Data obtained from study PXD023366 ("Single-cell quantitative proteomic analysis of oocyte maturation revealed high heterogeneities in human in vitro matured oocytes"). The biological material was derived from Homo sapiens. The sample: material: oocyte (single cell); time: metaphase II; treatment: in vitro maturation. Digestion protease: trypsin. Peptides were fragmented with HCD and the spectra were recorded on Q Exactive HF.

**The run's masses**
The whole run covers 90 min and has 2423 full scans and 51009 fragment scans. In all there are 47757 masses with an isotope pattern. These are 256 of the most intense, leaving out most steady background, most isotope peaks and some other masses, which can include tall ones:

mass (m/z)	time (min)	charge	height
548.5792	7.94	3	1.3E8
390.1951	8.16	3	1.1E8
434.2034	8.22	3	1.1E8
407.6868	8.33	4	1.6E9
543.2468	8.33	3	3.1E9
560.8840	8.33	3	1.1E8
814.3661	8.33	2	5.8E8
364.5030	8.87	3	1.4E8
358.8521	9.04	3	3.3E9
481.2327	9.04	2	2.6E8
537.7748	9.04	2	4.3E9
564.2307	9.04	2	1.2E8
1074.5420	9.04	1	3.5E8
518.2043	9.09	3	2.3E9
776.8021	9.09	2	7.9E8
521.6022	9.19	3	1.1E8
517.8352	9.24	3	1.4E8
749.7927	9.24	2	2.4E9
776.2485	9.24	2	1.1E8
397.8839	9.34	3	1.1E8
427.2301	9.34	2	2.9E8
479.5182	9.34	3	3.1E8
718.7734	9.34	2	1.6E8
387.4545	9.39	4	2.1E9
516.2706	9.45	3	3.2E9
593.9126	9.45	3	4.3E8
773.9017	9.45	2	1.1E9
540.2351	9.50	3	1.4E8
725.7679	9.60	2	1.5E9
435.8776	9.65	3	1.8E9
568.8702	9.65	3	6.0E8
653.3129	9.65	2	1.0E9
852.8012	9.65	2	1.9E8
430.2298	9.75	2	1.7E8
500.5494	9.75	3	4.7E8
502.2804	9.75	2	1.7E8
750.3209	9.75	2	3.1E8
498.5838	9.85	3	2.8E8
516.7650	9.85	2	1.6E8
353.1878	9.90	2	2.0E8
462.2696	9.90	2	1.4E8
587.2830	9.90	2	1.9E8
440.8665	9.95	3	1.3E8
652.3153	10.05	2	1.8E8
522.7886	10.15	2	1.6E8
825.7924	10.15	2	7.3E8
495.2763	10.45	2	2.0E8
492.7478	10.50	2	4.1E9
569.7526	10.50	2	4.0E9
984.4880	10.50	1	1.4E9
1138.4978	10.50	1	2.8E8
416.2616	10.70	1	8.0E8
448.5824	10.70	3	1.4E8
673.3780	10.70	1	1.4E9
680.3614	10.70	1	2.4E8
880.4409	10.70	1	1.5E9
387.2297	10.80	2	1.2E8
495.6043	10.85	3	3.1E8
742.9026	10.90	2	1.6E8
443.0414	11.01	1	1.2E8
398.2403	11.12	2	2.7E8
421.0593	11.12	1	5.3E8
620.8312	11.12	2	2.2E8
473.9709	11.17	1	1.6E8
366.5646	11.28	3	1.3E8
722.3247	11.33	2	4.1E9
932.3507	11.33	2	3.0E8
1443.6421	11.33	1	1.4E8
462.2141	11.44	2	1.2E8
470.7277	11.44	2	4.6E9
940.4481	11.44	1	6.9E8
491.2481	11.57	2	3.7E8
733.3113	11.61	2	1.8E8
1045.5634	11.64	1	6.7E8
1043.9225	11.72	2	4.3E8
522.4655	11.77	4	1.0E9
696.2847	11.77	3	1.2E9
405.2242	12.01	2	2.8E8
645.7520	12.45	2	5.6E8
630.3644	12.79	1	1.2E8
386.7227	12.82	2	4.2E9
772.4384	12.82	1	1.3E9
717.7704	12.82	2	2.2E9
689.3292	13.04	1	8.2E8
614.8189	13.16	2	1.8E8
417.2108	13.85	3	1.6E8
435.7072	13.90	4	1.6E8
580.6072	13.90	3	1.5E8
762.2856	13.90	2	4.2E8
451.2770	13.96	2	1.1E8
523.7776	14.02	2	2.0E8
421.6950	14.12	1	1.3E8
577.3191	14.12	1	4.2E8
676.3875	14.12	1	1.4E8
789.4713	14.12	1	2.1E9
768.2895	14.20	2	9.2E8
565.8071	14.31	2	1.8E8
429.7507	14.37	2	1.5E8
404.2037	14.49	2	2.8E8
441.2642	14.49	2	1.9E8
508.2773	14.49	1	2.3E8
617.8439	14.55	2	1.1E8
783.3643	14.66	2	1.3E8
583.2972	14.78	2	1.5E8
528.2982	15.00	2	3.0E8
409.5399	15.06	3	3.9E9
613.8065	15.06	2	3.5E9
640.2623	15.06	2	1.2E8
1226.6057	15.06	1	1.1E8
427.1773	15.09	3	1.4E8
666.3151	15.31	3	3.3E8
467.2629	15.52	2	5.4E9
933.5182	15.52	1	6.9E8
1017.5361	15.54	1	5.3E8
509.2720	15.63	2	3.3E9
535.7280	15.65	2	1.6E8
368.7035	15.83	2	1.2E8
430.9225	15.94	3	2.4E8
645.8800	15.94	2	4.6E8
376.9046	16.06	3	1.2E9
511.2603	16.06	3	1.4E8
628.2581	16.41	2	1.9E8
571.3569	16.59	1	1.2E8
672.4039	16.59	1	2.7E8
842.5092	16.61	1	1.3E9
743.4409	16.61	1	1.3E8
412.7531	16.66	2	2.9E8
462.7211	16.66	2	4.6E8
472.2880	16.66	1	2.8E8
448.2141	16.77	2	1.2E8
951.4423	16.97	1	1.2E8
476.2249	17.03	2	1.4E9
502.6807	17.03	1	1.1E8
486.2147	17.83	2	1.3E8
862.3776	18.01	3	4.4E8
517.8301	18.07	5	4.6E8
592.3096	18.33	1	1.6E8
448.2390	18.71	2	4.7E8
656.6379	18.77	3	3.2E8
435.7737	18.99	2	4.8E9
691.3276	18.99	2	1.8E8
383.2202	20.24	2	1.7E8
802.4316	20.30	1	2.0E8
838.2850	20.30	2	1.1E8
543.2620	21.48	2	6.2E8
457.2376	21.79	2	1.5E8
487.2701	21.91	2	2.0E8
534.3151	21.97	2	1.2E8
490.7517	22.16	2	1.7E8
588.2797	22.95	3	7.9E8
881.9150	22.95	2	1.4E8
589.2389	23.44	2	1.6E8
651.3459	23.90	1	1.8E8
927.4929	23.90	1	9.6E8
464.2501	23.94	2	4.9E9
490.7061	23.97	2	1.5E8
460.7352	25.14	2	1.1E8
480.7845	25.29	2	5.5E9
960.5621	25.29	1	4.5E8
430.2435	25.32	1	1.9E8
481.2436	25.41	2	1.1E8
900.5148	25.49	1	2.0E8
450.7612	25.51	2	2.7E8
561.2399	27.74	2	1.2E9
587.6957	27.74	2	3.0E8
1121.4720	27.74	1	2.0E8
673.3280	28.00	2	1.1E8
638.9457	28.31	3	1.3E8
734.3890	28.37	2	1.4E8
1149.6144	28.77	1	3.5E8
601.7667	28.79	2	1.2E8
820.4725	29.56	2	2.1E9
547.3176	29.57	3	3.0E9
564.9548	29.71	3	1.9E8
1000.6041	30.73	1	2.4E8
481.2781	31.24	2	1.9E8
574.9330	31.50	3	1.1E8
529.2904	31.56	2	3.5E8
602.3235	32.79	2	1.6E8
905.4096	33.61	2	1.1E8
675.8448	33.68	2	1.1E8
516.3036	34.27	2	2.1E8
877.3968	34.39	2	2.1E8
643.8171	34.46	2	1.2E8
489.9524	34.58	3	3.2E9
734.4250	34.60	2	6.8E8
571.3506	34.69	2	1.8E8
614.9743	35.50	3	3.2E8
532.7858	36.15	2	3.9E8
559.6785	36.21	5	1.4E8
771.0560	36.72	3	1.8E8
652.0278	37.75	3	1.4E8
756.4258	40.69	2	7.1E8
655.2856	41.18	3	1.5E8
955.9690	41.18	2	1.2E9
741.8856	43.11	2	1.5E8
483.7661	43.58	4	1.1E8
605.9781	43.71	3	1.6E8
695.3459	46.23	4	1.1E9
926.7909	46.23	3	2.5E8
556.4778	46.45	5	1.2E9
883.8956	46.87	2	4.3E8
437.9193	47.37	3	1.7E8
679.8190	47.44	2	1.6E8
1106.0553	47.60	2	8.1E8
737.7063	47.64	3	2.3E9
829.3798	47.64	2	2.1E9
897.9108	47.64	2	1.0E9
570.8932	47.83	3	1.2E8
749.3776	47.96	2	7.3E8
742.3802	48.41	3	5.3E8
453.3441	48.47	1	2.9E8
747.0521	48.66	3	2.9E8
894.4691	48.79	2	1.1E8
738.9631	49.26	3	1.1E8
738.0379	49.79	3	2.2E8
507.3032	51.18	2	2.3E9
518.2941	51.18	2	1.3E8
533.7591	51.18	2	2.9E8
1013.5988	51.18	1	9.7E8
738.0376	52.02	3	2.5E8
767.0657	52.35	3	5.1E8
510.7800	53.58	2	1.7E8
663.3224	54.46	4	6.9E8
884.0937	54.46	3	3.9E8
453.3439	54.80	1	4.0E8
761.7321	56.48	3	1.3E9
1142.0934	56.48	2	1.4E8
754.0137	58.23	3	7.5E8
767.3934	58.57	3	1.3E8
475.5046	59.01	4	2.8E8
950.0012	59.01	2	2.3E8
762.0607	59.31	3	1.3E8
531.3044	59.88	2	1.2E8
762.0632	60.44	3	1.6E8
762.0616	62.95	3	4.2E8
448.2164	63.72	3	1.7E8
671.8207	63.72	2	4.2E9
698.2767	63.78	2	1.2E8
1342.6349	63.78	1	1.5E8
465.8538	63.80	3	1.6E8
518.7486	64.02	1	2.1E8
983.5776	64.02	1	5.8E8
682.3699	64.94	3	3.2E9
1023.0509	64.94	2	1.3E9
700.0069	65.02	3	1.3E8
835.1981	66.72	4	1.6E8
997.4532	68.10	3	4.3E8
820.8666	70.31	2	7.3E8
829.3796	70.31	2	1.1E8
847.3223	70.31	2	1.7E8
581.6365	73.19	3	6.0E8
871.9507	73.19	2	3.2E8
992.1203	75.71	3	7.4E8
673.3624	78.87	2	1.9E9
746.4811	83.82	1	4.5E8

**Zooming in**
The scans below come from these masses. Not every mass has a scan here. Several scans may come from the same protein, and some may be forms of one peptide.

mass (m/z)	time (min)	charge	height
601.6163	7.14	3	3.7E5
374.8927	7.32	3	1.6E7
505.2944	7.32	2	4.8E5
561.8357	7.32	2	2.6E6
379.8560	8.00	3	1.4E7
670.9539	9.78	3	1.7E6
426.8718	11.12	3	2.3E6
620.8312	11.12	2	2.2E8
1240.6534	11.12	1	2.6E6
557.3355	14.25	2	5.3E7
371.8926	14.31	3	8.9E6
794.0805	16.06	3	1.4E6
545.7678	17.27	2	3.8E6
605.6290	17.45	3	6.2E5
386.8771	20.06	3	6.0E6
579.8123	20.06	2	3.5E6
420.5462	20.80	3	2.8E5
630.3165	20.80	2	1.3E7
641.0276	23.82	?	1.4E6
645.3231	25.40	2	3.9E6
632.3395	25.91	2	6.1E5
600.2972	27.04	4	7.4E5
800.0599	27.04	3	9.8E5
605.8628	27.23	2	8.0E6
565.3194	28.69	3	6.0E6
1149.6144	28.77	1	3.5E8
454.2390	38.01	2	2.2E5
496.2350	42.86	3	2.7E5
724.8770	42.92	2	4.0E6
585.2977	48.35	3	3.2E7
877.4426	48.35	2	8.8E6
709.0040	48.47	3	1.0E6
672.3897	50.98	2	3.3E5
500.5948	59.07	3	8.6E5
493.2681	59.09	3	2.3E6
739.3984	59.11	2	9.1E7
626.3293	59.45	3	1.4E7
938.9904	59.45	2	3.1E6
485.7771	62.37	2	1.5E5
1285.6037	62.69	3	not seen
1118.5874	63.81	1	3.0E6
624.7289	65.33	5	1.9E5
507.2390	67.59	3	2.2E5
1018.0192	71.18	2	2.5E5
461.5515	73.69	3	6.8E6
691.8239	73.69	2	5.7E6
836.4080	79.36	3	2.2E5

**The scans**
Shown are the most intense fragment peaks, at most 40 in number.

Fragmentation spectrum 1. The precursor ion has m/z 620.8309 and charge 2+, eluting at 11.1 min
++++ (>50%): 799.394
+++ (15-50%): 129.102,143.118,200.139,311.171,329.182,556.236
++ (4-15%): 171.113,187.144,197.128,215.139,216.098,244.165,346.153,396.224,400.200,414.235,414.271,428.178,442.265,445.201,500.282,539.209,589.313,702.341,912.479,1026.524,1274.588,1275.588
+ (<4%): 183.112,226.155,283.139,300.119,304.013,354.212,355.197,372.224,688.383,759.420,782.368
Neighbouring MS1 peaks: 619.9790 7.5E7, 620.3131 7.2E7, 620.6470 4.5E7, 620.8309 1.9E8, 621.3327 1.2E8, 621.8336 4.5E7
Peak labels: 799.394 (y7) | 329.182 (b3) | 311.171 (b3-H2O) | 556.236 (int(PSDQQ)) | 129.102 (y1-H2O) | 244.165 (y2) | 414.271 (a4) | 400.200 (y7²⁺) | 187.144 (a2) | 197.128 (b2-H2O) | 216.098 (int(TN)) | 215.139 (b2) | 1026.524 (y9) | 500.282 (y4) | 702.341 (y6) | 428.178 (int(PSDQ)) | 912.479 (y8) | 442.265 (b4) | 782.368 (y7-NH3) | 355.197 (y3-NH3) | 226.155 (y2-H2O) | 300.119 (int(PSD)) | 354.212 (y3-H2O) | 372.224 (y3)
Match: LTNIPSDQQPK
Match confidence: confident
Close rivals: none in contention
Further peaks fit a co-eluting peptide: AVGDKLPEC[+57.0215]EAVC[+57.0215]GKPK [z=3] - 171.113 (b2) | 589.313 (y5) | 688.383 (y6) | 759.420 (y7) | 1274.588 (y11)

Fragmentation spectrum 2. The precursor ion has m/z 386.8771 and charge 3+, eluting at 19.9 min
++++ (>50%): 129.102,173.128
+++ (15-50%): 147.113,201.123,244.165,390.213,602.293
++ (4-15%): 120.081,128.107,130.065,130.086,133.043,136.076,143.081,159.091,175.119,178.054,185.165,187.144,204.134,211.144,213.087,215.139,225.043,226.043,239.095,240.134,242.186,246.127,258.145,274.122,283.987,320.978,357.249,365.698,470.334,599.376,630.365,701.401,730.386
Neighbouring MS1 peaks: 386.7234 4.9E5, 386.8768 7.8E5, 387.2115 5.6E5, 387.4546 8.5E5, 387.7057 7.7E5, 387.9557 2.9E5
Peak labels: 129.102 (y1-H2O) | 173.128 (a2) | 602.293 (y5) | 201.123 (b2) | 147.113 (y1) | 390.213 (y3) | 130.086 (y1-NH3) | 204.134 (y2) | 730.386 (y6) | 159.091 (imm(W)) | 365.698 (y6²⁺)
Match: TVDLKPDWGK
Match confidence: confident
Close rivals: none in contention
Further peaks fit a co-eluting peptide: AAC[+57.0215]LLPK [z=2] - 143.081 (b2) | 244.165 (y2) | 357.249 (y3) | 470.334 (y4) | 630.365 (y5) | 701.401 (y6)

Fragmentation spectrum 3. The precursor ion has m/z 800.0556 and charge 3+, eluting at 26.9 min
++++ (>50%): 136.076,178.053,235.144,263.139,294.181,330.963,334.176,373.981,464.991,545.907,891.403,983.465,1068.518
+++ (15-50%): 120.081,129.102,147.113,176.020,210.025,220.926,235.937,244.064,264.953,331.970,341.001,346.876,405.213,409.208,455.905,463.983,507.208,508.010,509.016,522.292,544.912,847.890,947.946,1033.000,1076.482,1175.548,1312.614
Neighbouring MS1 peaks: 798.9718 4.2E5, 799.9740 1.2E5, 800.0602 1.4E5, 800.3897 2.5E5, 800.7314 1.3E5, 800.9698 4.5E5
Peak labels: 983.465 (y18²⁺) | 334.176 (b3) | 136.076 (imm(Y)) | 235.144 (a2) | 263.139 (b2) | 891.403 (y16²⁺) | 1068.518 (y20²⁺) | 947.946 (y17²⁺) | 1076.482 (y9) | 1033.000 (y19²⁺) | 1312.614 (y11) | 1175.548 (y10) | 405.213 (int(YAVA)) | 847.890 (y15²⁺)
Match: VYAVAISGSTHHVYTC[+57.0215]GSGYIR
Match confidence: fairly confident
Close rivals: none in contention

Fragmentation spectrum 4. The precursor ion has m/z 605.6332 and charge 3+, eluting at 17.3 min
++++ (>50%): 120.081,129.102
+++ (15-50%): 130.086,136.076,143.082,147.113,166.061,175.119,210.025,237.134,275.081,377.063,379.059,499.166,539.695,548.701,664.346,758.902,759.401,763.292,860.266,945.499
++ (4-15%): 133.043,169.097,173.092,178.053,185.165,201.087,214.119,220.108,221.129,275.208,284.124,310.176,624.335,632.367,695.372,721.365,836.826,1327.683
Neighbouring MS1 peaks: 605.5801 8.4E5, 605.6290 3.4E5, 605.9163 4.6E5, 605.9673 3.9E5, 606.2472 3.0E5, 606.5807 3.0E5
Peak labels: 129.102 (y1-H2O) | 664.346 (y12²⁺) | 147.113 (y1) | 945.499 (y8) | 130.086 (y1-NH3) | 214.119 (b2) | 275.208 (y2) | 284.124 (int(PAD)) | 133.043 (imm(C(cam))) | 632.367 (y5) | 1327.683 (y12) | 721.365 (y13²⁺)
Match: VNC[+57.0215]NPADVGQQLEDKK
Match confidence: fairly confident
Close rivals: none in contention

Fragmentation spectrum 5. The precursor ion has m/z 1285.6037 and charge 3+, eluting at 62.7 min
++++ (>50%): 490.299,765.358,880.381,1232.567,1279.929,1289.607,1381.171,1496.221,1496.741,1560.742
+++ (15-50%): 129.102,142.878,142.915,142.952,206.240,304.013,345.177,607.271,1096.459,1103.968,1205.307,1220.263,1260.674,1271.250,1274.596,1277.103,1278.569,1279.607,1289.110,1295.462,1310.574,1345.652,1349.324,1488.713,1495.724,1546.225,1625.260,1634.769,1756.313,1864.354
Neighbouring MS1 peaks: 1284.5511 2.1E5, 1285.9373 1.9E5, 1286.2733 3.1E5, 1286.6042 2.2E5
Peak labels: 1279.929 (precursor-NH3³⁺) | 1496.221 (y26²⁺ iso1) | 1289.607 (y22²⁺ iso1) | 1232.567 (y21²⁺) | 490.299 (y4) | 765.358 (y6) | 880.381 (y7) | 1381.171 (y24²⁺) | 607.271 (b5) | 1289.110 (y22²⁺) | 1495.724 (y26²⁺) | 345.177 (b3) | 1279.607 (precursor-H2O³⁺) | 1634.769 (y14) | 1345.652 (y23²⁺) | 1096.459 (y9)
Match: KTDFDEETQALLTAEEERNPNLTITDDC[+57.0215]DTITR
Match confidence: fairly confident
Close rivals: none in contention

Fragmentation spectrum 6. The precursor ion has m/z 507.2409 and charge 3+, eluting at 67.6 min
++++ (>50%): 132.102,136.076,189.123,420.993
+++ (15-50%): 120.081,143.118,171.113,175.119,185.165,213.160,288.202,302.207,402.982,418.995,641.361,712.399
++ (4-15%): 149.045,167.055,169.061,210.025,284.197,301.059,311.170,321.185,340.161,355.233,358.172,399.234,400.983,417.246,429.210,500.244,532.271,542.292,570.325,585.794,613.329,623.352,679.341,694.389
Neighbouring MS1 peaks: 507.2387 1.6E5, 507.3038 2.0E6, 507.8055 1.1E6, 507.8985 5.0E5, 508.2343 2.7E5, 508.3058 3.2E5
Peak labels: 136.076 (imm(Y)) | 288.202 (y2) | 120.081 (imm(F)) | 175.119 (y1) | 532.271 (y4) | 679.341 (y5) | 417.246 (y3) | 399.234 (y3-H2O) | 585.794 (y10²⁺) | 169.061 (b2-H2O)
Match: EGYGDALLFDELR + a sodium ion in place of a proton (+21.982 Da) (site open)
Match confidence: fairly confident
Close rivals: none in contention

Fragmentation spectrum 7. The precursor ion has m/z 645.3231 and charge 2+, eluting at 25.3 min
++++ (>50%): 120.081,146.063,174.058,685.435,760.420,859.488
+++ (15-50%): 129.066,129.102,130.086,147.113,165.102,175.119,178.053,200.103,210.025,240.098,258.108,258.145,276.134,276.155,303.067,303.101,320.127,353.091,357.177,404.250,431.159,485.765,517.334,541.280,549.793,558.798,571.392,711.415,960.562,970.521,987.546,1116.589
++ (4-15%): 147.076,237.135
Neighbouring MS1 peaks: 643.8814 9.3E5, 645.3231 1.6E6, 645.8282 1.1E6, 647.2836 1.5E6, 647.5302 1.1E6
Peak labels: 760.420 (y6) | 174.058 (b1) | 859.488 (y7) | 146.063 (a1) | 258.108 (int(EQ)) | 129.102 (y1-H2O) | 240.098 (int(EQ-H2O)) | 147.113 (y1) | 303.101 (b2) | 549.793 (y9-H2O²⁺) | 404.250 (y3) | 431.159 (b3) | 130.086 (y1-NH3) | 517.334 (y4) | 987.546 (y8) | 1116.589 (y9) | 258.145 (y2-H2O) | 558.798 (y9²⁺) | 276.155 (y2) | 970.521 (y8-NH3) | 485.765 (y8-NH3²⁺) | 357.177 (int(EQV))
Match: [+42.0106]-MEQVNELKEK
Match confidence: confident
Close rivals: none in contention

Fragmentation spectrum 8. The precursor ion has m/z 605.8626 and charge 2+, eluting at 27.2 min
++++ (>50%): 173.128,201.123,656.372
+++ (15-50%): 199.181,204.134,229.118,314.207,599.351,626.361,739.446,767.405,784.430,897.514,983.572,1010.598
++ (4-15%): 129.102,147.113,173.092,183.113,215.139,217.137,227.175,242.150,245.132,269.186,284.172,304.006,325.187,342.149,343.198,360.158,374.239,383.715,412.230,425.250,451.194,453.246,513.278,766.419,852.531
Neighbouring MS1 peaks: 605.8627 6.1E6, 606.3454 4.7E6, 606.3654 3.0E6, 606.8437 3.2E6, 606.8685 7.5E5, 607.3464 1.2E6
Peak labels: 201.123 (b2) | 173.128 (a2) | 656.372 (y7) | 314.207 (b3) | 897.514 (y9) | 767.405 (y8-NH3) | 1010.598 (y10) | 199.181 (int(II-CO)) | 784.430 (y8) | 599.351 (y6) | 204.134 (y2) | 227.175 (int(II)) | 242.150 (int(IQ)) | 374.239 (y4) | 129.102 (y1-H2O) | 183.113 (b2-H2O) | 453.246 (int(PQGIG)) | 147.113 (y1)
Match: TVIIQGPQGIGK
Match confidence: confident
Close rivals: none in contention

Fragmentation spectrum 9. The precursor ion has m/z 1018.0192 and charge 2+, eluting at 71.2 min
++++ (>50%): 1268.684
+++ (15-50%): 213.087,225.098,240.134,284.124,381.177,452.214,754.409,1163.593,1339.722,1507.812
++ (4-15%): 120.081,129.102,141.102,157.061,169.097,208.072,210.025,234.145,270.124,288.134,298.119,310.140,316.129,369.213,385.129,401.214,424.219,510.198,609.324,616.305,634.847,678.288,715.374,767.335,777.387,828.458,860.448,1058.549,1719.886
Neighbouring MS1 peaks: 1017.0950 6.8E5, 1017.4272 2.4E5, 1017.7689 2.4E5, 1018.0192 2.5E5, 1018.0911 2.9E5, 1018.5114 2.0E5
Peak labels: 1268.684 (y11) | 452.214 (int(PDPAA)) | 213.087 (int(PD)) | 1507.812 (y14) | 284.124 (int(DPA)) | 381.177 (int(PDPA)) | 240.134 (int(PAA)) | 754.409 (y14²⁺) | 1339.722 (y12) | 401.214 (y3) | 169.097 (int(PA)) | 1058.549 (y9) | 288.134 (a2) | 860.448 (y16²⁺) | 316.129 (b2) | 298.119 (b2-H2O) | 616.305 (y5) | 715.374 (y6) | 1719.886 (y16) | 634.847 (y11²⁺) | 141.102 (int(PA-CO)) | 828.458 (y7) | 767.335 (b7) | 678.288 (b6-H2O) | 510.198 (b4-H2O) | 310.140 (int(PDP))
Match: EWPDPAAPITEIVSQPER
Match confidence: fairly confident
Close rivals: none in contention

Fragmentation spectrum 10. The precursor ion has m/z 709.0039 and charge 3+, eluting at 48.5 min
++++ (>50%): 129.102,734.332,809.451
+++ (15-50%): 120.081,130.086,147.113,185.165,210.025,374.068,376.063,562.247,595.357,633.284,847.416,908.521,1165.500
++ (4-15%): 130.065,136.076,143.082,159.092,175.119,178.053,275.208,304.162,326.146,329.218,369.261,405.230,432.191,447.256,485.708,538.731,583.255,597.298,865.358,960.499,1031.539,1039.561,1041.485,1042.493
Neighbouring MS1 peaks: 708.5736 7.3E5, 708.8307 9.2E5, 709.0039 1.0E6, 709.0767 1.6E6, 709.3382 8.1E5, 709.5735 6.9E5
Peak labels: 734.332 (y6) | 847.416 (y7) | 120.081 (imm(F)) | 633.284 (y5) | 1165.500 (b10) | 562.247 (y4) | 960.499 (y8) | 175.119 (y1) | 865.358 (b7) | 304.162 (y2) | 583.255 (b10²⁺) | 1031.539 (y9) | 538.731 (b9-H2O²⁺)
Match: KTDFDEETQALLTAEEER
Match confidence: confident
Close rivals: none in contention

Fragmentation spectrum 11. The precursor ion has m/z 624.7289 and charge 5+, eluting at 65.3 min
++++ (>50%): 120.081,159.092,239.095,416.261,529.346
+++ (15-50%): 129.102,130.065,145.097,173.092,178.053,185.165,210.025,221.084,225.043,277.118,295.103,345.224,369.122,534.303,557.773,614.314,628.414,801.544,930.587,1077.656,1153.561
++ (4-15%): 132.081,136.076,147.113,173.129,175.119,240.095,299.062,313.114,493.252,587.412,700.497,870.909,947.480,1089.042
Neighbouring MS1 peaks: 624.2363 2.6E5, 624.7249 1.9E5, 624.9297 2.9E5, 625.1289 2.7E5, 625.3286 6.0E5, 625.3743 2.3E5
Peak labels: 159.092 (imm(W)) | 529.346 (y5) | 416.261 (y4) | 557.773 (b9²⁺) | 1153.561 (b20²⁺) | 345.224 (y3) | 628.414 (y6) | 614.314 (b10²⁺) | 175.119 (y1) | 947.480 (b16²⁺) | 493.252 (b8²⁺) | 1089.042 (b19²⁺)
Match: LHQHNLQNEILSITHDPGEEWVLAGLR
Match confidence: fairly confident
Close rivals: none in contention

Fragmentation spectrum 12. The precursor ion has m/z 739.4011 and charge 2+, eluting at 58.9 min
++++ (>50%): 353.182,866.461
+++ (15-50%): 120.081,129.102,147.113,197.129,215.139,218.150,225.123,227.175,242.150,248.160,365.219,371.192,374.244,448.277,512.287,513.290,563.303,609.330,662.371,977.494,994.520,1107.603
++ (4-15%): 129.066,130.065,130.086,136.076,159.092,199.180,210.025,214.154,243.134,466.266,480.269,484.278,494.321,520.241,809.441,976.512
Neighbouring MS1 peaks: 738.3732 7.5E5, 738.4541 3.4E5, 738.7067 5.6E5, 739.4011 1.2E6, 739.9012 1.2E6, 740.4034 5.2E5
Peak labels: 353.182 (b3-H2O) | 866.461 (y8) | 371.192 (b3) | 1107.603 (y10) | 225.123 (b2-H2O) | 977.494 (y9-NH3) | 215.139 (a2) | 242.150 (int(LQ)) | 994.520 (y9) | 120.081 (imm(F)) | 563.303 (y5) | 248.160 (y2) | 129.102 (y1-H2O) | 448.277 (y4) | 147.113 (y1) | 662.371 (y6) | 609.330 (y11-H2O²⁺) | 809.441 (y7) | 243.134 (b2) | 130.086 (y1-NH3) | 214.154 (int(LQ-CO)) | 466.266 (b4-H2O) | 484.278 (b4) | 976.512 (y9-H2O)
Match: ELQLQGFVDTVTK
Match confidence: confident
Close rivals: none in contention

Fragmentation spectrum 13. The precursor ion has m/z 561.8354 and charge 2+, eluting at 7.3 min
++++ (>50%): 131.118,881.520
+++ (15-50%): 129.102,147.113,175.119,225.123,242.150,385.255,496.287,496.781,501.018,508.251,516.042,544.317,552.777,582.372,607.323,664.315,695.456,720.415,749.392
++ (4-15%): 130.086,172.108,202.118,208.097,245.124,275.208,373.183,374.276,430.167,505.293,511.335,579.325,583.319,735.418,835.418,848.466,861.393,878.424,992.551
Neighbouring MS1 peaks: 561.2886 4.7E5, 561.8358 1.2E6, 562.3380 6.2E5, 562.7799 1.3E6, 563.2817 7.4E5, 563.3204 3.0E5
Peak labels: 881.520 (y8) | 242.150 (b2) | 496.781 (y9-NH3²⁺) | 129.102 (y1-H2O) | 225.123 (b2-NH3) | 496.287 (y9-H2O²⁺) | 749.392 (b7) | 147.113 (y1) | 582.372 (y5) | 695.456 (y6) | 130.086 (y1-NH3) | 992.551 (y9-NH3) | 275.208 (y2) | 848.466 (b8) | 511.335 (y4) | 505.293 (y9²⁺) | 374.276 (y3)
Match: LQGEIAHVKK
Match confidence: confident
Close rivals: none in contention

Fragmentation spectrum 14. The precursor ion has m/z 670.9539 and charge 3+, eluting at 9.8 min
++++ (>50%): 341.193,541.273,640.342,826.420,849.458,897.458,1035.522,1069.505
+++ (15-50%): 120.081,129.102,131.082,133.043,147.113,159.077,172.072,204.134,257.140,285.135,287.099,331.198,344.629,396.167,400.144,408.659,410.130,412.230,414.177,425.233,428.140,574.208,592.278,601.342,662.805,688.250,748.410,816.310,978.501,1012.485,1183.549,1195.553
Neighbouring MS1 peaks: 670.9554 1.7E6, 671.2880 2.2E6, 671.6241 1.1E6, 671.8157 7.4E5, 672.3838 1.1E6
Peak labels: 849.458 (y7) | 1035.522 (y9) | 341.193 (int(RPS)) | 285.135 (b2) | 129.102 (y1-H2O) | 748.410 (y6) | 816.310 (b6) | 133.043 (imm(C(cam))) | 1195.553 (y10) | 601.342 (y5) | 257.140 (a2) | 688.250 (b5) | 574.208 (b4) | 147.113 (y1) | 408.659 (b6²⁺) | 414.177 (b3) | 344.629 (b5²⁺) | 396.167 (b3-H2O) | 331.198 (y3) | 120.081 (imm(F)) | 425.233 (y7²⁺) | 978.501 (y8) | 400.144 (b6-NH3²⁺)
Match: HFEC[+57.0215]NQC[+57.0215]GETFNRPSK
Match confidence: fairly confident
Close rivals: none in contention

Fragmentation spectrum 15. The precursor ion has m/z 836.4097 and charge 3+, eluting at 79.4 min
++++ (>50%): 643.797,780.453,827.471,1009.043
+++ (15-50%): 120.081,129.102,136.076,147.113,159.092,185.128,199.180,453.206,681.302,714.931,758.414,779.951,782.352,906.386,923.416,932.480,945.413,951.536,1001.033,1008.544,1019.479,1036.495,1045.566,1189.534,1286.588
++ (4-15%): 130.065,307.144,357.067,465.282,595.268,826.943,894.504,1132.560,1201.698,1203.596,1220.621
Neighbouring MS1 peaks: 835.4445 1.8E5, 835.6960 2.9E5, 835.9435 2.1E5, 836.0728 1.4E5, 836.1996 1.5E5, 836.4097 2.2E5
Peak labels: 643.797 (y10²⁺) | 681.302 (y5) | 136.076 (imm(Y)) | 1189.534 (y9) | 1286.588 (y10) | 120.081 (imm(F)) | 159.092 (imm(W)) | 906.386 (b7-NH3) | 1019.479 (b8-NH3) | 129.102 (y1-H2O) | 147.113 (y1) | 945.413 (y7) | 782.352 (y6) | 1036.495 (b8) | 923.416 (b7) | 185.128 (int(IA)) | 453.206 (b7-H2O²⁺) | 1220.621 (b10) | 595.268 (y9²⁺) | 1132.560 (b9-NH3) | 307.144 (y2) | 1203.596 (b10-NH3)
Match: QLGWDHWIIAPPFYTPNYC[+57.0215]K picked at isotope +1
Match confidence: fairly confident
Close rivals: none in contention

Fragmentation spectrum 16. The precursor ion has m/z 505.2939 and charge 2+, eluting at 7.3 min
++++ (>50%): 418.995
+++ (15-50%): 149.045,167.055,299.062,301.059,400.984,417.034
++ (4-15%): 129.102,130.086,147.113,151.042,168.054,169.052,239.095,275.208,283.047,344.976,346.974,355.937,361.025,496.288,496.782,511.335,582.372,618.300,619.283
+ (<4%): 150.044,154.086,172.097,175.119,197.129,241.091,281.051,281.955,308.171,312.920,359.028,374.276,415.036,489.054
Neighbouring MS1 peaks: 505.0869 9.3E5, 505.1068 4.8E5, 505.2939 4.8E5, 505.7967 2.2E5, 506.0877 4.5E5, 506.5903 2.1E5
Compared with scan 13, the neutral mass is about 113.08 Da lighter. The two peak together, so the shorter may have broken off the longer in the ion source. Shared peaks include scan 13's y1, y2, y3, y4 and y5.
Peak labels: 129.102 (y1-H2O) | 496.288 (precursor-H2O²⁺) | 496.782 (precursor-NH3²⁺) | 147.113 (y1) | 130.086 (y1-NH3) | 582.372 (y5) | 275.208 (y2) | 619.283 (b6-NH3) | 618.300 (b6-H2O) | 511.335 (y4) | 374.276 (y3)
Match: QGEIAHVKK
Match confidence: fairly confident
Close rivals: none in contention

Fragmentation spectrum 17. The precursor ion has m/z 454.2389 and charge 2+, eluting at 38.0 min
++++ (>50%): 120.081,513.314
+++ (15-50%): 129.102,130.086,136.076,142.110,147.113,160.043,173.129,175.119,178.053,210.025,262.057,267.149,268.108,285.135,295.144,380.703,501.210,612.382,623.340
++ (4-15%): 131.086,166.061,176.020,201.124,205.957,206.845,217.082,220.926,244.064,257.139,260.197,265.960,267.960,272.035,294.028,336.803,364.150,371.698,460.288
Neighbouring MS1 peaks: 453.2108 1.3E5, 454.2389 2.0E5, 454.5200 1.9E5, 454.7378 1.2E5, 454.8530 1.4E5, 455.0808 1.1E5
Peak labels: 120.081 (imm(F)) | 129.102 (y1-H2O) | 147.113 (y1) | 130.086 (y1-NH3) | 501.210 (b4) | 364.150 (b3) | 217.082 (b2) | 260.197 (y2)
Match: DTFHFLK
Match confidence: fairly confident
Close rivals: none in contention

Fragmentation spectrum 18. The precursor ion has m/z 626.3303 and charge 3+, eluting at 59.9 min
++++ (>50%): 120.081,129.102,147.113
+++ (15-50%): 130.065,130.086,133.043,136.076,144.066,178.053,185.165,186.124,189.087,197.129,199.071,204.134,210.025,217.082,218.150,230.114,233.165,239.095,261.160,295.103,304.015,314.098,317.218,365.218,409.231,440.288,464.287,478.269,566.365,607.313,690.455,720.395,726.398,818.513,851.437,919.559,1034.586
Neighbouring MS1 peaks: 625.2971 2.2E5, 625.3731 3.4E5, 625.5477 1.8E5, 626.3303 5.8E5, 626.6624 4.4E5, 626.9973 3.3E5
Peak labels: 129.102 (y1-H2O) | 120.081 (b3-H2O²⁺) | 147.113 (y1) | 851.437 (y7) | 720.395 (y6) | 130.086 (y1-NH3) | 566.365 (b6) | 478.269 (y4) | 607.313 (y5) | 133.043 (imm(C(cam))) | 726.398 (b7)
Match: AGKPVIC[+57.0215]ATQMLESMIK
Match confidence: fairly confident
Close rivals: none in contention

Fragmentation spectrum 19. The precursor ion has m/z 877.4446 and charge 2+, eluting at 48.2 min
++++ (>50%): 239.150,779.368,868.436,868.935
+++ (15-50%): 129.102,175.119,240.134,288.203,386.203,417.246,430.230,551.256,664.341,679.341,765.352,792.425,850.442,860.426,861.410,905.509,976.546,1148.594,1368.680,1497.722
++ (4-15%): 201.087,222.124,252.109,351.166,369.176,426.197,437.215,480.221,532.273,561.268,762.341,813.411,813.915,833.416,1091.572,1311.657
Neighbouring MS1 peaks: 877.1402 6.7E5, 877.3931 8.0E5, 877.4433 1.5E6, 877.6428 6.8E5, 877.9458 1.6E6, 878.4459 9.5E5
Against scan 6, the neutral mass is about 234.17 Da heavier. Shared peaks include scan 6's y1, y2, y3, y4 and y5.
Peak labels: 868.935 (precursor-NH3²⁺) | 868.436 (precursor-H2O²⁺) | 239.150 (b2-H2O) | 1148.594 (y10) | 240.134 (b2-NH3) | 1497.722 (y13) | 1368.680 (y12) | 976.546 (y8) | 792.425 (y6) | 417.246 (y3) | 679.341 (y5) | 288.203 (y2) | 175.119 (y1) | 905.509 (y7) | 386.203 (b3) | 1311.657 (y11) | 532.273 (y4) | 1091.572 (y9) | 813.915 (y14²⁺ iso1) | 813.411 (y14²⁺) | 369.176 (b3-NH3) | 426.197 (b4-NH3)
Match: QKEGYGDALLFDELR
Match confidence: confident
Close rivals: none in contention

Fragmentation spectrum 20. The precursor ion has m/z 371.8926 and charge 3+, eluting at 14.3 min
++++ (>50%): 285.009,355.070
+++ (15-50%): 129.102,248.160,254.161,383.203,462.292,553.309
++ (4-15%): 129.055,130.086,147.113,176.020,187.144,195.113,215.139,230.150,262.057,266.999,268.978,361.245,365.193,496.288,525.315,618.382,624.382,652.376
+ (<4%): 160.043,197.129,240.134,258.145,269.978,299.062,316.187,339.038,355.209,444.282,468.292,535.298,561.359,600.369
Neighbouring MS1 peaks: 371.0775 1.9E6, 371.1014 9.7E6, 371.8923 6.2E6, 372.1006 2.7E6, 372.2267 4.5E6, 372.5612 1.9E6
Peak labels: 553.309 (b5) | 383.203 (b3) | 248.160 (y2) | 462.292 (y4) | 254.161 (b2) | 129.102 (y1-H2O) | 187.144 (int(TL-CO)) | 618.382 (y6) | 147.113 (y1) | 361.245 (y3) | 365.193 (b3-H2O) | 624.382 (a6) | 215.139 (int(TL)) | 230.150 (y2-H2O) | 130.086 (y1-NH3) | 496.288 (b4) | 525.315 (a5) | 652.376 (b6) | 258.145 (int(GVT)) | 468.292 (a4) | 444.282 (y4-H2O) | 600.369 (y6-H2O) | 197.129 (int(TL-H2O)) | 561.359 (y5) | 355.209 (a3) | 240.134 (b4-NH3²⁺) | 535.298 (b5-H2O) | 316.187 (int(TLT))
Match: RPELGVTLTK
Match confidence: confident
Close rivals: none in contention

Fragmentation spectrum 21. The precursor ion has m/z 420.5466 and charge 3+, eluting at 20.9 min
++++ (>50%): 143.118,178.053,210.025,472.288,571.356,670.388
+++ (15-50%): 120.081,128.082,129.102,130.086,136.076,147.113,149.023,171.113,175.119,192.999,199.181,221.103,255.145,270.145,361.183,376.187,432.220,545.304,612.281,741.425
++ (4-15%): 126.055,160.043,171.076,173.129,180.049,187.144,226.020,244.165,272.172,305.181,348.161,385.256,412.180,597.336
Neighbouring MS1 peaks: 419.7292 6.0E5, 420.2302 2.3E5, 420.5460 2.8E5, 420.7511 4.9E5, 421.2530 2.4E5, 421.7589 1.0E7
Peak labels: 432.220 (y4) | 175.119 (y1) | 545.304 (y5) | 361.183 (y3)
Match: NDASEVVLAGER
Match confidence: fairly confident
Close rivals: none in contention

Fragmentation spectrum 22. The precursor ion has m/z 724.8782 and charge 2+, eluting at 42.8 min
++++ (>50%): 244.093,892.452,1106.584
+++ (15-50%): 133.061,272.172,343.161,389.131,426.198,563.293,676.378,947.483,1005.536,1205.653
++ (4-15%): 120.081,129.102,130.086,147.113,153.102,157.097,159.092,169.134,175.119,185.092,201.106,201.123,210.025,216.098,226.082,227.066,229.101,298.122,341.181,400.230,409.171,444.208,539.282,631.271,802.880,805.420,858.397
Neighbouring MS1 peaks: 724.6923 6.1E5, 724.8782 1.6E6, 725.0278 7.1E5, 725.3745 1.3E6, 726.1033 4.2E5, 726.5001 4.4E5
Peak labels: 244.093 (b2) | 892.452 (y7) | 1106.584 (y9) | 1005.536 (y8) | 426.198 (b4-H2O) | 272.172 (y2) | 1205.653 (y10) | 343.161 (b3) | 563.293 (y4) | 676.378 (y5) | 805.420 (y6) | 227.066 (b2-NH3) | 444.208 (b4) | 400.230 (y3) | 175.119 (y1) | 226.082 (b2-H2O) | 216.098 (a2) | 201.123 (int(VT)) | 539.282 (b5-H2O)
Match: DQVTISEIYQPR
Match confidence: fairly confident
Close rivals: none in contention

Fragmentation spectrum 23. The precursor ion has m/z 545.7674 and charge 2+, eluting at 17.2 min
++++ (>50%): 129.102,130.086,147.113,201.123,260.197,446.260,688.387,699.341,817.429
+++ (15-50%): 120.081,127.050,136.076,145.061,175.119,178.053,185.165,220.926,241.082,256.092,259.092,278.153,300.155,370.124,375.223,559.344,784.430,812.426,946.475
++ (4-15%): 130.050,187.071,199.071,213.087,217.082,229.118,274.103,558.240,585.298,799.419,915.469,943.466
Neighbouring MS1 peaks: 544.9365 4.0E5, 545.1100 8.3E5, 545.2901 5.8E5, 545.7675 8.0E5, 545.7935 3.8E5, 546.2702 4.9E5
Peak labels: 147.113 (y1) | 260.197 (y2) | 129.102 (y1-H2O) | 817.429 (y7) | 688.387 (y6) | 201.123 (int(DI-CO)) | 130.086 (y1-NH3) | 446.260 (y4) | 559.344 (y5) | 256.092 (b3-H2O) | 127.050 (b2-H2O) | 375.223 (y3) | 145.061 (b2) | 241.082 (int(EE-H2O)) | 259.092 (int(EE)) | 946.475 (y8) | 300.155 (int(LAD)) | 217.082 (int(SE)) | 187.071 (int(AD)) | 199.071 (int(SE-H2O)) | 799.419 (y7-H2O) | 274.103 (b3) | 229.118 (int(DI))
Match: GSEEELADIK
Match confidence: confident
Close rivals: none in contention
Further peaks fit a co-eluting peptide: REDLANLMK [z=2] - 278.153 (y2) | 585.298 (b5) | 699.341 (b6) | 812.426 (b7) | 943.466 (b8)

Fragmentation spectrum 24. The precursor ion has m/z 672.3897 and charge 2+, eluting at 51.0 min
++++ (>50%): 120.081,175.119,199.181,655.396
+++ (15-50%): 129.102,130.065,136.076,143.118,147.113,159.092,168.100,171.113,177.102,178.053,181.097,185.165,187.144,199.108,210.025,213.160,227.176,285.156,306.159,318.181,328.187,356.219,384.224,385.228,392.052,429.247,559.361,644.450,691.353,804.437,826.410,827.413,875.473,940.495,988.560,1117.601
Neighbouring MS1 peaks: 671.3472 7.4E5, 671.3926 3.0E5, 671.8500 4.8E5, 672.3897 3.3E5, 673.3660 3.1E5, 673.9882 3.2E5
Peak labels: 175.119 (y1) | 199.181 (a2) | 875.473 (y7) | 227.176 (b2) | 804.437 (y6) | 1117.601 (y9) | 691.353 (y5) | 988.560 (y8) | 136.076 (imm(Y)) | 356.219 (b3)
Match: LLELALQQYPR
Match confidence: confident
Close rivals: none in contention

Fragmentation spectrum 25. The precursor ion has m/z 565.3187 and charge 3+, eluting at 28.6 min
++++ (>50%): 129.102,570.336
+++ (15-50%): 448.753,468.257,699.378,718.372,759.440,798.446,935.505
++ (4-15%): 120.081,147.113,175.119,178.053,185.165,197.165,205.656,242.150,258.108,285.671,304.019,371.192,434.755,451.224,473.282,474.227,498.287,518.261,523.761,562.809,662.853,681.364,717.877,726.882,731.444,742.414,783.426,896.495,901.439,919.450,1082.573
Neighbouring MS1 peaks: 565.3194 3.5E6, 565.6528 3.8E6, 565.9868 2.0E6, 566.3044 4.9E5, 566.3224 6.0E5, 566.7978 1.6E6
Peak labels: 570.336 (y5) | 699.378 (y6) | 798.446 (y7) | 448.753 (b7²⁺) | 759.440 (b6) | 718.372 (y12-NH3²⁺) | 935.505 (y8) | 468.257 (y8²⁺) | 175.119 (y1) | 120.081 (imm(F)) | 783.426 (y13²⁺) | 371.192 (int(IQE)) | 285.671 (y5²⁺) | 1082.573 (y9) | 242.150 (int(IQ)) | 717.877 (y12-H2O²⁺) | 726.882 (y12²⁺) | 896.495 (b7) | 562.809 (b9²⁺) | 258.108 (int(QE)) | 681.364 (y6-H2O) | 473.282 (y4) | 498.287 (b8²⁺) | 742.414 (b6-NH3) | 662.853 (y11²⁺) | 731.444 (a6) | 518.261 (int(QELF))
Match: KIQELFHVEPGLQR
Match confidence: confident
Close rivals: none in contention

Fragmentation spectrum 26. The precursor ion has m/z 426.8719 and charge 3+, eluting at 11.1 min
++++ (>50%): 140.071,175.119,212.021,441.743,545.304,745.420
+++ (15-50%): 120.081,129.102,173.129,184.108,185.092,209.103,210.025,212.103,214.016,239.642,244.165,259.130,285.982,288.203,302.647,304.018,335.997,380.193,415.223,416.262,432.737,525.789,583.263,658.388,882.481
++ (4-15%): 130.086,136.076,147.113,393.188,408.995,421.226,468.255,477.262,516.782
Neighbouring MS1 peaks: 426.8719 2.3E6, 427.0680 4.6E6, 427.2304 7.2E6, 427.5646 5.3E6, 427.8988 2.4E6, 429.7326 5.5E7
Peak labels: 129.102 (y1-H2O) | 583.263 (y10²⁺) | 244.165 (y2) | 130.086 (y1-NH3) | 147.113 (y1)
Match: LTNIPSDQQPK, carrying a calcium ion in place of two protons (+37.947 Da) at an undetermined site
Match confidence: doubtful
Close rivals: none in contention

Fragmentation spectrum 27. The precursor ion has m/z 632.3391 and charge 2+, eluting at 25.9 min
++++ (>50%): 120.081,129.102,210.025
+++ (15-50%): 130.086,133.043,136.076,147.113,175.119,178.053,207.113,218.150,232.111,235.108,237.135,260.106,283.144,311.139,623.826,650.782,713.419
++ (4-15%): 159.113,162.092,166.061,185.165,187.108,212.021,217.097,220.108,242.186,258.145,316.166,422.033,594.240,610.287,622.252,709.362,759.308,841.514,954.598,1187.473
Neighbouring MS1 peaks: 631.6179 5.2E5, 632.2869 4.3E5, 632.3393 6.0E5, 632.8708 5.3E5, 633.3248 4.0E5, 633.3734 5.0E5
Peak labels: 120.081 (imm(F)) | 623.826 (precursor-NH3²⁺) | 175.119 (y1)
Match: REELEIFTAR
Match confidence: tentative
Close rivals: none in contention

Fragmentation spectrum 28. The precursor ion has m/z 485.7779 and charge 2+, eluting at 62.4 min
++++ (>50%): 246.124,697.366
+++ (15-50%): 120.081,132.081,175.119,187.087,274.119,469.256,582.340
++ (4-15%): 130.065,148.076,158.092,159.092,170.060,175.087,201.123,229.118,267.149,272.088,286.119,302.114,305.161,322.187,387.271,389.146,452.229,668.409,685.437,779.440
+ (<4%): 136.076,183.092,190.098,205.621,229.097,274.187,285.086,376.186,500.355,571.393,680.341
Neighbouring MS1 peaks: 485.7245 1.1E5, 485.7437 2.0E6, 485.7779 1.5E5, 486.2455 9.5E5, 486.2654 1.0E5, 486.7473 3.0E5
Peak labels: 582.340 (y4) | 175.119 (y1) | 469.256 (y3) | 120.081 (imm(F)) | 305.161 (y2-NH3) | 452.229 (y3-NH3) | 322.187 (y2) | 158.092 (y1-NH3) | 136.076 (imm(Y))
Match: PYKIFFR
Match confidence: leaning
Close rivals: none in contention

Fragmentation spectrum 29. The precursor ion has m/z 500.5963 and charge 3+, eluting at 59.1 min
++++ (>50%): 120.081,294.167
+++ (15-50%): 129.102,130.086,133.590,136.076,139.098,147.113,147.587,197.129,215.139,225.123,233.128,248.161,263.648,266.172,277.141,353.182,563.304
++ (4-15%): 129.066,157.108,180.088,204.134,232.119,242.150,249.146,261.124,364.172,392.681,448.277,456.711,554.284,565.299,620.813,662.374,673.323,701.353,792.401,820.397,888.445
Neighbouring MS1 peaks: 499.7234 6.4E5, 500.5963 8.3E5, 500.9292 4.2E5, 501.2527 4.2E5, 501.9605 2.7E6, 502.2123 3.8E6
Peak labels: none made
Match: unknown

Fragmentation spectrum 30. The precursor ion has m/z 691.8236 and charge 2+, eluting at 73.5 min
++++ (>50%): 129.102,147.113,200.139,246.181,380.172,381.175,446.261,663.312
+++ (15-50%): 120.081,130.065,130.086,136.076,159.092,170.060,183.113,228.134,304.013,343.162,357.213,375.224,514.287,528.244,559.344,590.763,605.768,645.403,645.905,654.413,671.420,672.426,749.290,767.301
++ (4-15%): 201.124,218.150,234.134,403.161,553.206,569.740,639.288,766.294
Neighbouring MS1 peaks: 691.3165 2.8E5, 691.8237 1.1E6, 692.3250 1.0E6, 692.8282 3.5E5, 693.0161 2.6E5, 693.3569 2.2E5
Peak labels: 147.113 (y1) | 200.139 (a2) | 246.181 (y2) | 129.102 (y1-H2O) | 446.261 (y4) | 130.086 (y1-NH3) | 228.134 (b2) | 357.213 (y3-H2O) | 559.344 (y5) | 672.426 (y6) | 654.413 (y6-H2O) | 183.113 (int(SI-H2O)) | 375.224 (y3) | 201.124 (int(SI)) | 569.740 (y10-NH3²⁺)
Match: NLDLDSIIAEVK, carrying an iron(III) ion in place of three protons (+52.911 Da) at an undetermined site
Match confidence: fairly confident
Close rivals: none in contention

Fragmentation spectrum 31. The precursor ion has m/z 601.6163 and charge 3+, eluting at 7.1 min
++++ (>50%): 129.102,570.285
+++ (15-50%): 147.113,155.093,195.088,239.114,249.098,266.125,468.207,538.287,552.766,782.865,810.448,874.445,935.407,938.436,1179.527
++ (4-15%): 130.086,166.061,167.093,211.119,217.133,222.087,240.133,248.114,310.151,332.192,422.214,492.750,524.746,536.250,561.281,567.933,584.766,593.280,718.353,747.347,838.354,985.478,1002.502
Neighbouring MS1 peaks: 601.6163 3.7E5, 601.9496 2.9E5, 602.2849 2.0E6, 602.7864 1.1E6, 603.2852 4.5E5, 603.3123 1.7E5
Peak labels: 129.102 (y1-H2O) | 239.114 (b2) | 266.125 (int(HAG)) | 935.407 (y7) | 782.865 (y13²⁺) | 147.113 (y1) | 1179.527 (y9) | 468.207 (y7²⁺) | 310.151 (b3) | 567.933 (y14³⁺) | 130.086 (y1-NH3) | 747.347 (y12²⁺) | 211.119 (a2) | 838.354 (y6)
Match: THAGEKPFPC[+57.0215]NEC[+57.0215]KK
Match confidence: fairly confident
Close rivals: none in contention

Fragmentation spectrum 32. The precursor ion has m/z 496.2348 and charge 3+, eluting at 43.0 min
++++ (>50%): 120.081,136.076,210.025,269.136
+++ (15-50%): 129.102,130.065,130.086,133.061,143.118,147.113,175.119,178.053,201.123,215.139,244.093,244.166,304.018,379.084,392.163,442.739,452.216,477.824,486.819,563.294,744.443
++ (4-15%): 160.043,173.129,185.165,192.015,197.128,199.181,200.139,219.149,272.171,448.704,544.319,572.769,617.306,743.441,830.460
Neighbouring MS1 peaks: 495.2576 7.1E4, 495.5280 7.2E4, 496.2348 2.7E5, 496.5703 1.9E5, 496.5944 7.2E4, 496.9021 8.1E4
Peak labels: 136.076 (imm(Y)) | 175.119 (y1) | 563.294 (y4) | 244.093 (b2) | 572.769 (y9²⁺) | 272.171 (y2)
Match: DQVTISEIYQPR + a calcium ion in place of two protons (+37.947 Da) (site open)
Match confidence: tentative
Close rivals: none in contention

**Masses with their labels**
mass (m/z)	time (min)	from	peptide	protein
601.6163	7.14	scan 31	THAGEKPFPC[+57.0215]NEC[+57.0215]KK	ZNF840P
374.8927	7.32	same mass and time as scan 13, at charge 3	LQGEIAHVKK	KRT2 (or a close relative), a contaminant
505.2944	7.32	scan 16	QGEIAHVKK	KRT2 (or a close relative), a contaminant
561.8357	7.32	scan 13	LQGEIAHVKK	KRT2 (or a close relative), a contaminant
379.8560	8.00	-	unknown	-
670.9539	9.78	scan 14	HFEC[+57.0215]NQC[+57.0215]GETFNRPSK	ZNF840P
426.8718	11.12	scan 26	LTNIPSDQQPK plus a calcium ion in place of two protons (+37.947 Da), site not determined (only a guess)	PADI6, if the peptide is right
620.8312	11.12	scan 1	LTNIPSDQQPK	PADI6
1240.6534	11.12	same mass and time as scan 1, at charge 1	LTNIPSDQQPK	PADI6
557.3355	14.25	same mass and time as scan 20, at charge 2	RPELGVTLTK	GYG1
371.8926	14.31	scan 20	RPELGVTLTK	GYG1
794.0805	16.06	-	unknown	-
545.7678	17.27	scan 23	GSEEELADIK	DNAJC9
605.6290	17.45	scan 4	VNC[+57.0215]NPADVGQQLEDKK	PADI6
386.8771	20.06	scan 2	TVDLKPDWGK	STIP1
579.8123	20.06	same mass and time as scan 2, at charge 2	TVDLKPDWGK	STIP1
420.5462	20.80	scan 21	NDASEVVLAGER	UHRF1
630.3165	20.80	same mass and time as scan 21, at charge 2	NDASEVVLAGER	UHRF1
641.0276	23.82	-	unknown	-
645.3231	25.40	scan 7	[+42.0106]-MEQVNELKEK	STIP1
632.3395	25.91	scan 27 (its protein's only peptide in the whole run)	REELEIFTAR (uncertain)	GPHA2, if the peptide is right (rests on one peptide)
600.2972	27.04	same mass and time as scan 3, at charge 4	VYAVAISGSTHHVYTC[+57.0215]GSGYIR	TLE7
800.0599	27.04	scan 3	VYAVAISGSTHHVYTC[+57.0215]GSGYIR	TLE7
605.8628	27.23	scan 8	TVIIQGPQGIGK	NLRP4
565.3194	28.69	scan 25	KIQELFHVEPGLQR	UHRF1
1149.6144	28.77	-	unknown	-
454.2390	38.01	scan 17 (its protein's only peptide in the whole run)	DTFHFLK	PLAUR (or a close relative) (rests on one peptide)
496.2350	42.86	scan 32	DQVTISEIYQPR + a calcium ion in place of two protons (+37.947 Da) (site open) (only a guess)	NLRP4, if the peptide is right
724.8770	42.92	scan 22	DQVTISEIYQPR	NLRP4
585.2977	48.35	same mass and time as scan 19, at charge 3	QKEGYGDALLFDELR	PADI6
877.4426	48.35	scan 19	QKEGYGDALLFDELR	PADI6
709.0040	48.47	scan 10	KTDFDEETQALLTAEEER	NLRP4
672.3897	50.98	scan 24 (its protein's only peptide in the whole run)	LLELALQQYPR	DNAJC1 (rests on one peptide)
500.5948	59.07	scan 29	unknown	-
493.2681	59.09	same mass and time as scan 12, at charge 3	ELQLQGFVDTVTK	PADI6
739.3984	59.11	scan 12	ELQLQGFVDTVTK	PADI6
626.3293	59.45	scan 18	AGKPVIC[+57.0215]ATQMLESMIK	PKM
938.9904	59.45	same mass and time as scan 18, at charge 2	AGKPVIC[+57.0215]ATQMLESMIK	PKM
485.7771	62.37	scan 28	PYKIFFR (uncertain)	-
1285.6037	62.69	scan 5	KTDFDEETQALLTAEEERNPNLTITDDC[+57.0215]DTITR	NLRP4
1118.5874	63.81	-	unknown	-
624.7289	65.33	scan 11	LHQHNLQNEILSITHDPGEEWVLAGLR	TLE7
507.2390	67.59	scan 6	EGYGDALLFDELR + a sodium ion in place of a proton (+21.982 Da) (site open)	PADI6
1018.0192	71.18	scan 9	EWPDPAAPITEIVSQPER	NLRP4
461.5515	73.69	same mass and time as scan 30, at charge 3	NLDLDSIIAEVK + an iron(III) ion in place of three protons (+52.911 Da) (site open)	KRT2 (or a close relative), a contaminant
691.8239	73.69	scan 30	NLDLDSIIAEVK + an iron(III) ion in place of three protons (+52.911 Da) (site open)	KRT2 (or a close relative), a contaminant
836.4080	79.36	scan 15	QLGWDHWIIAPPFYTPNYC[+57.0215]K picked at isotope +1	BMP15

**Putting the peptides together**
- Scans 1, 4, 6, 12 and 19: 5 peptides of Inactive protein-arginine deiminase type-6 (PADI6, Q6TGC4). These scans cover residues 161-176, 322-334, 518-532 and 596-606 of its 694 residues. Scan 26 may belong here too.
- Scans 2 and 7: 2 peptides of Stress-induced-phosphoprotein 1 (STIP1, P31948). These scans cover residues 1-10 and 64-73 of its 543 residues.
- Scans 3 and 11: 2 peptides of Transducin-like enhancer protein 7 (TLE7, A0A1W2PR48). These scans cover residues 161-182 and 323-349 of its 441 residues.
- Scans 5, 8, 9, 10 and 22: 5 peptides of NACHT, LRR and PYD domains-containing protein 4 (NLRP4, Q96MN2). These scans cover residues 150-161, 208-225, 289-300 and 959-991 of its 994 residues. Scan 32 may belong here too.
- Scans 13, 16 and 30: 3 peptides of Keratin, type II cytoskeletal 2 epidermal (KRT2, P35908), a common contaminant. These scans cover residues 342-353 and 406-415 of its 639 residues. 1 of the peptides could also come from a close relative.
- Scans 14 and 31: 2 peptides of Zinc finger protein 840 (ZNF840P, A6NDX5). These scans cover residues 206-221 and 542-556 of its 716 residues.
- Scans 21 and 25: 2 peptides of E3 ubiquitin-protein ligase UHRF1 (UHRF1, Q96T88). These scans cover residues 31-44 and 365-376 of its 793 residues.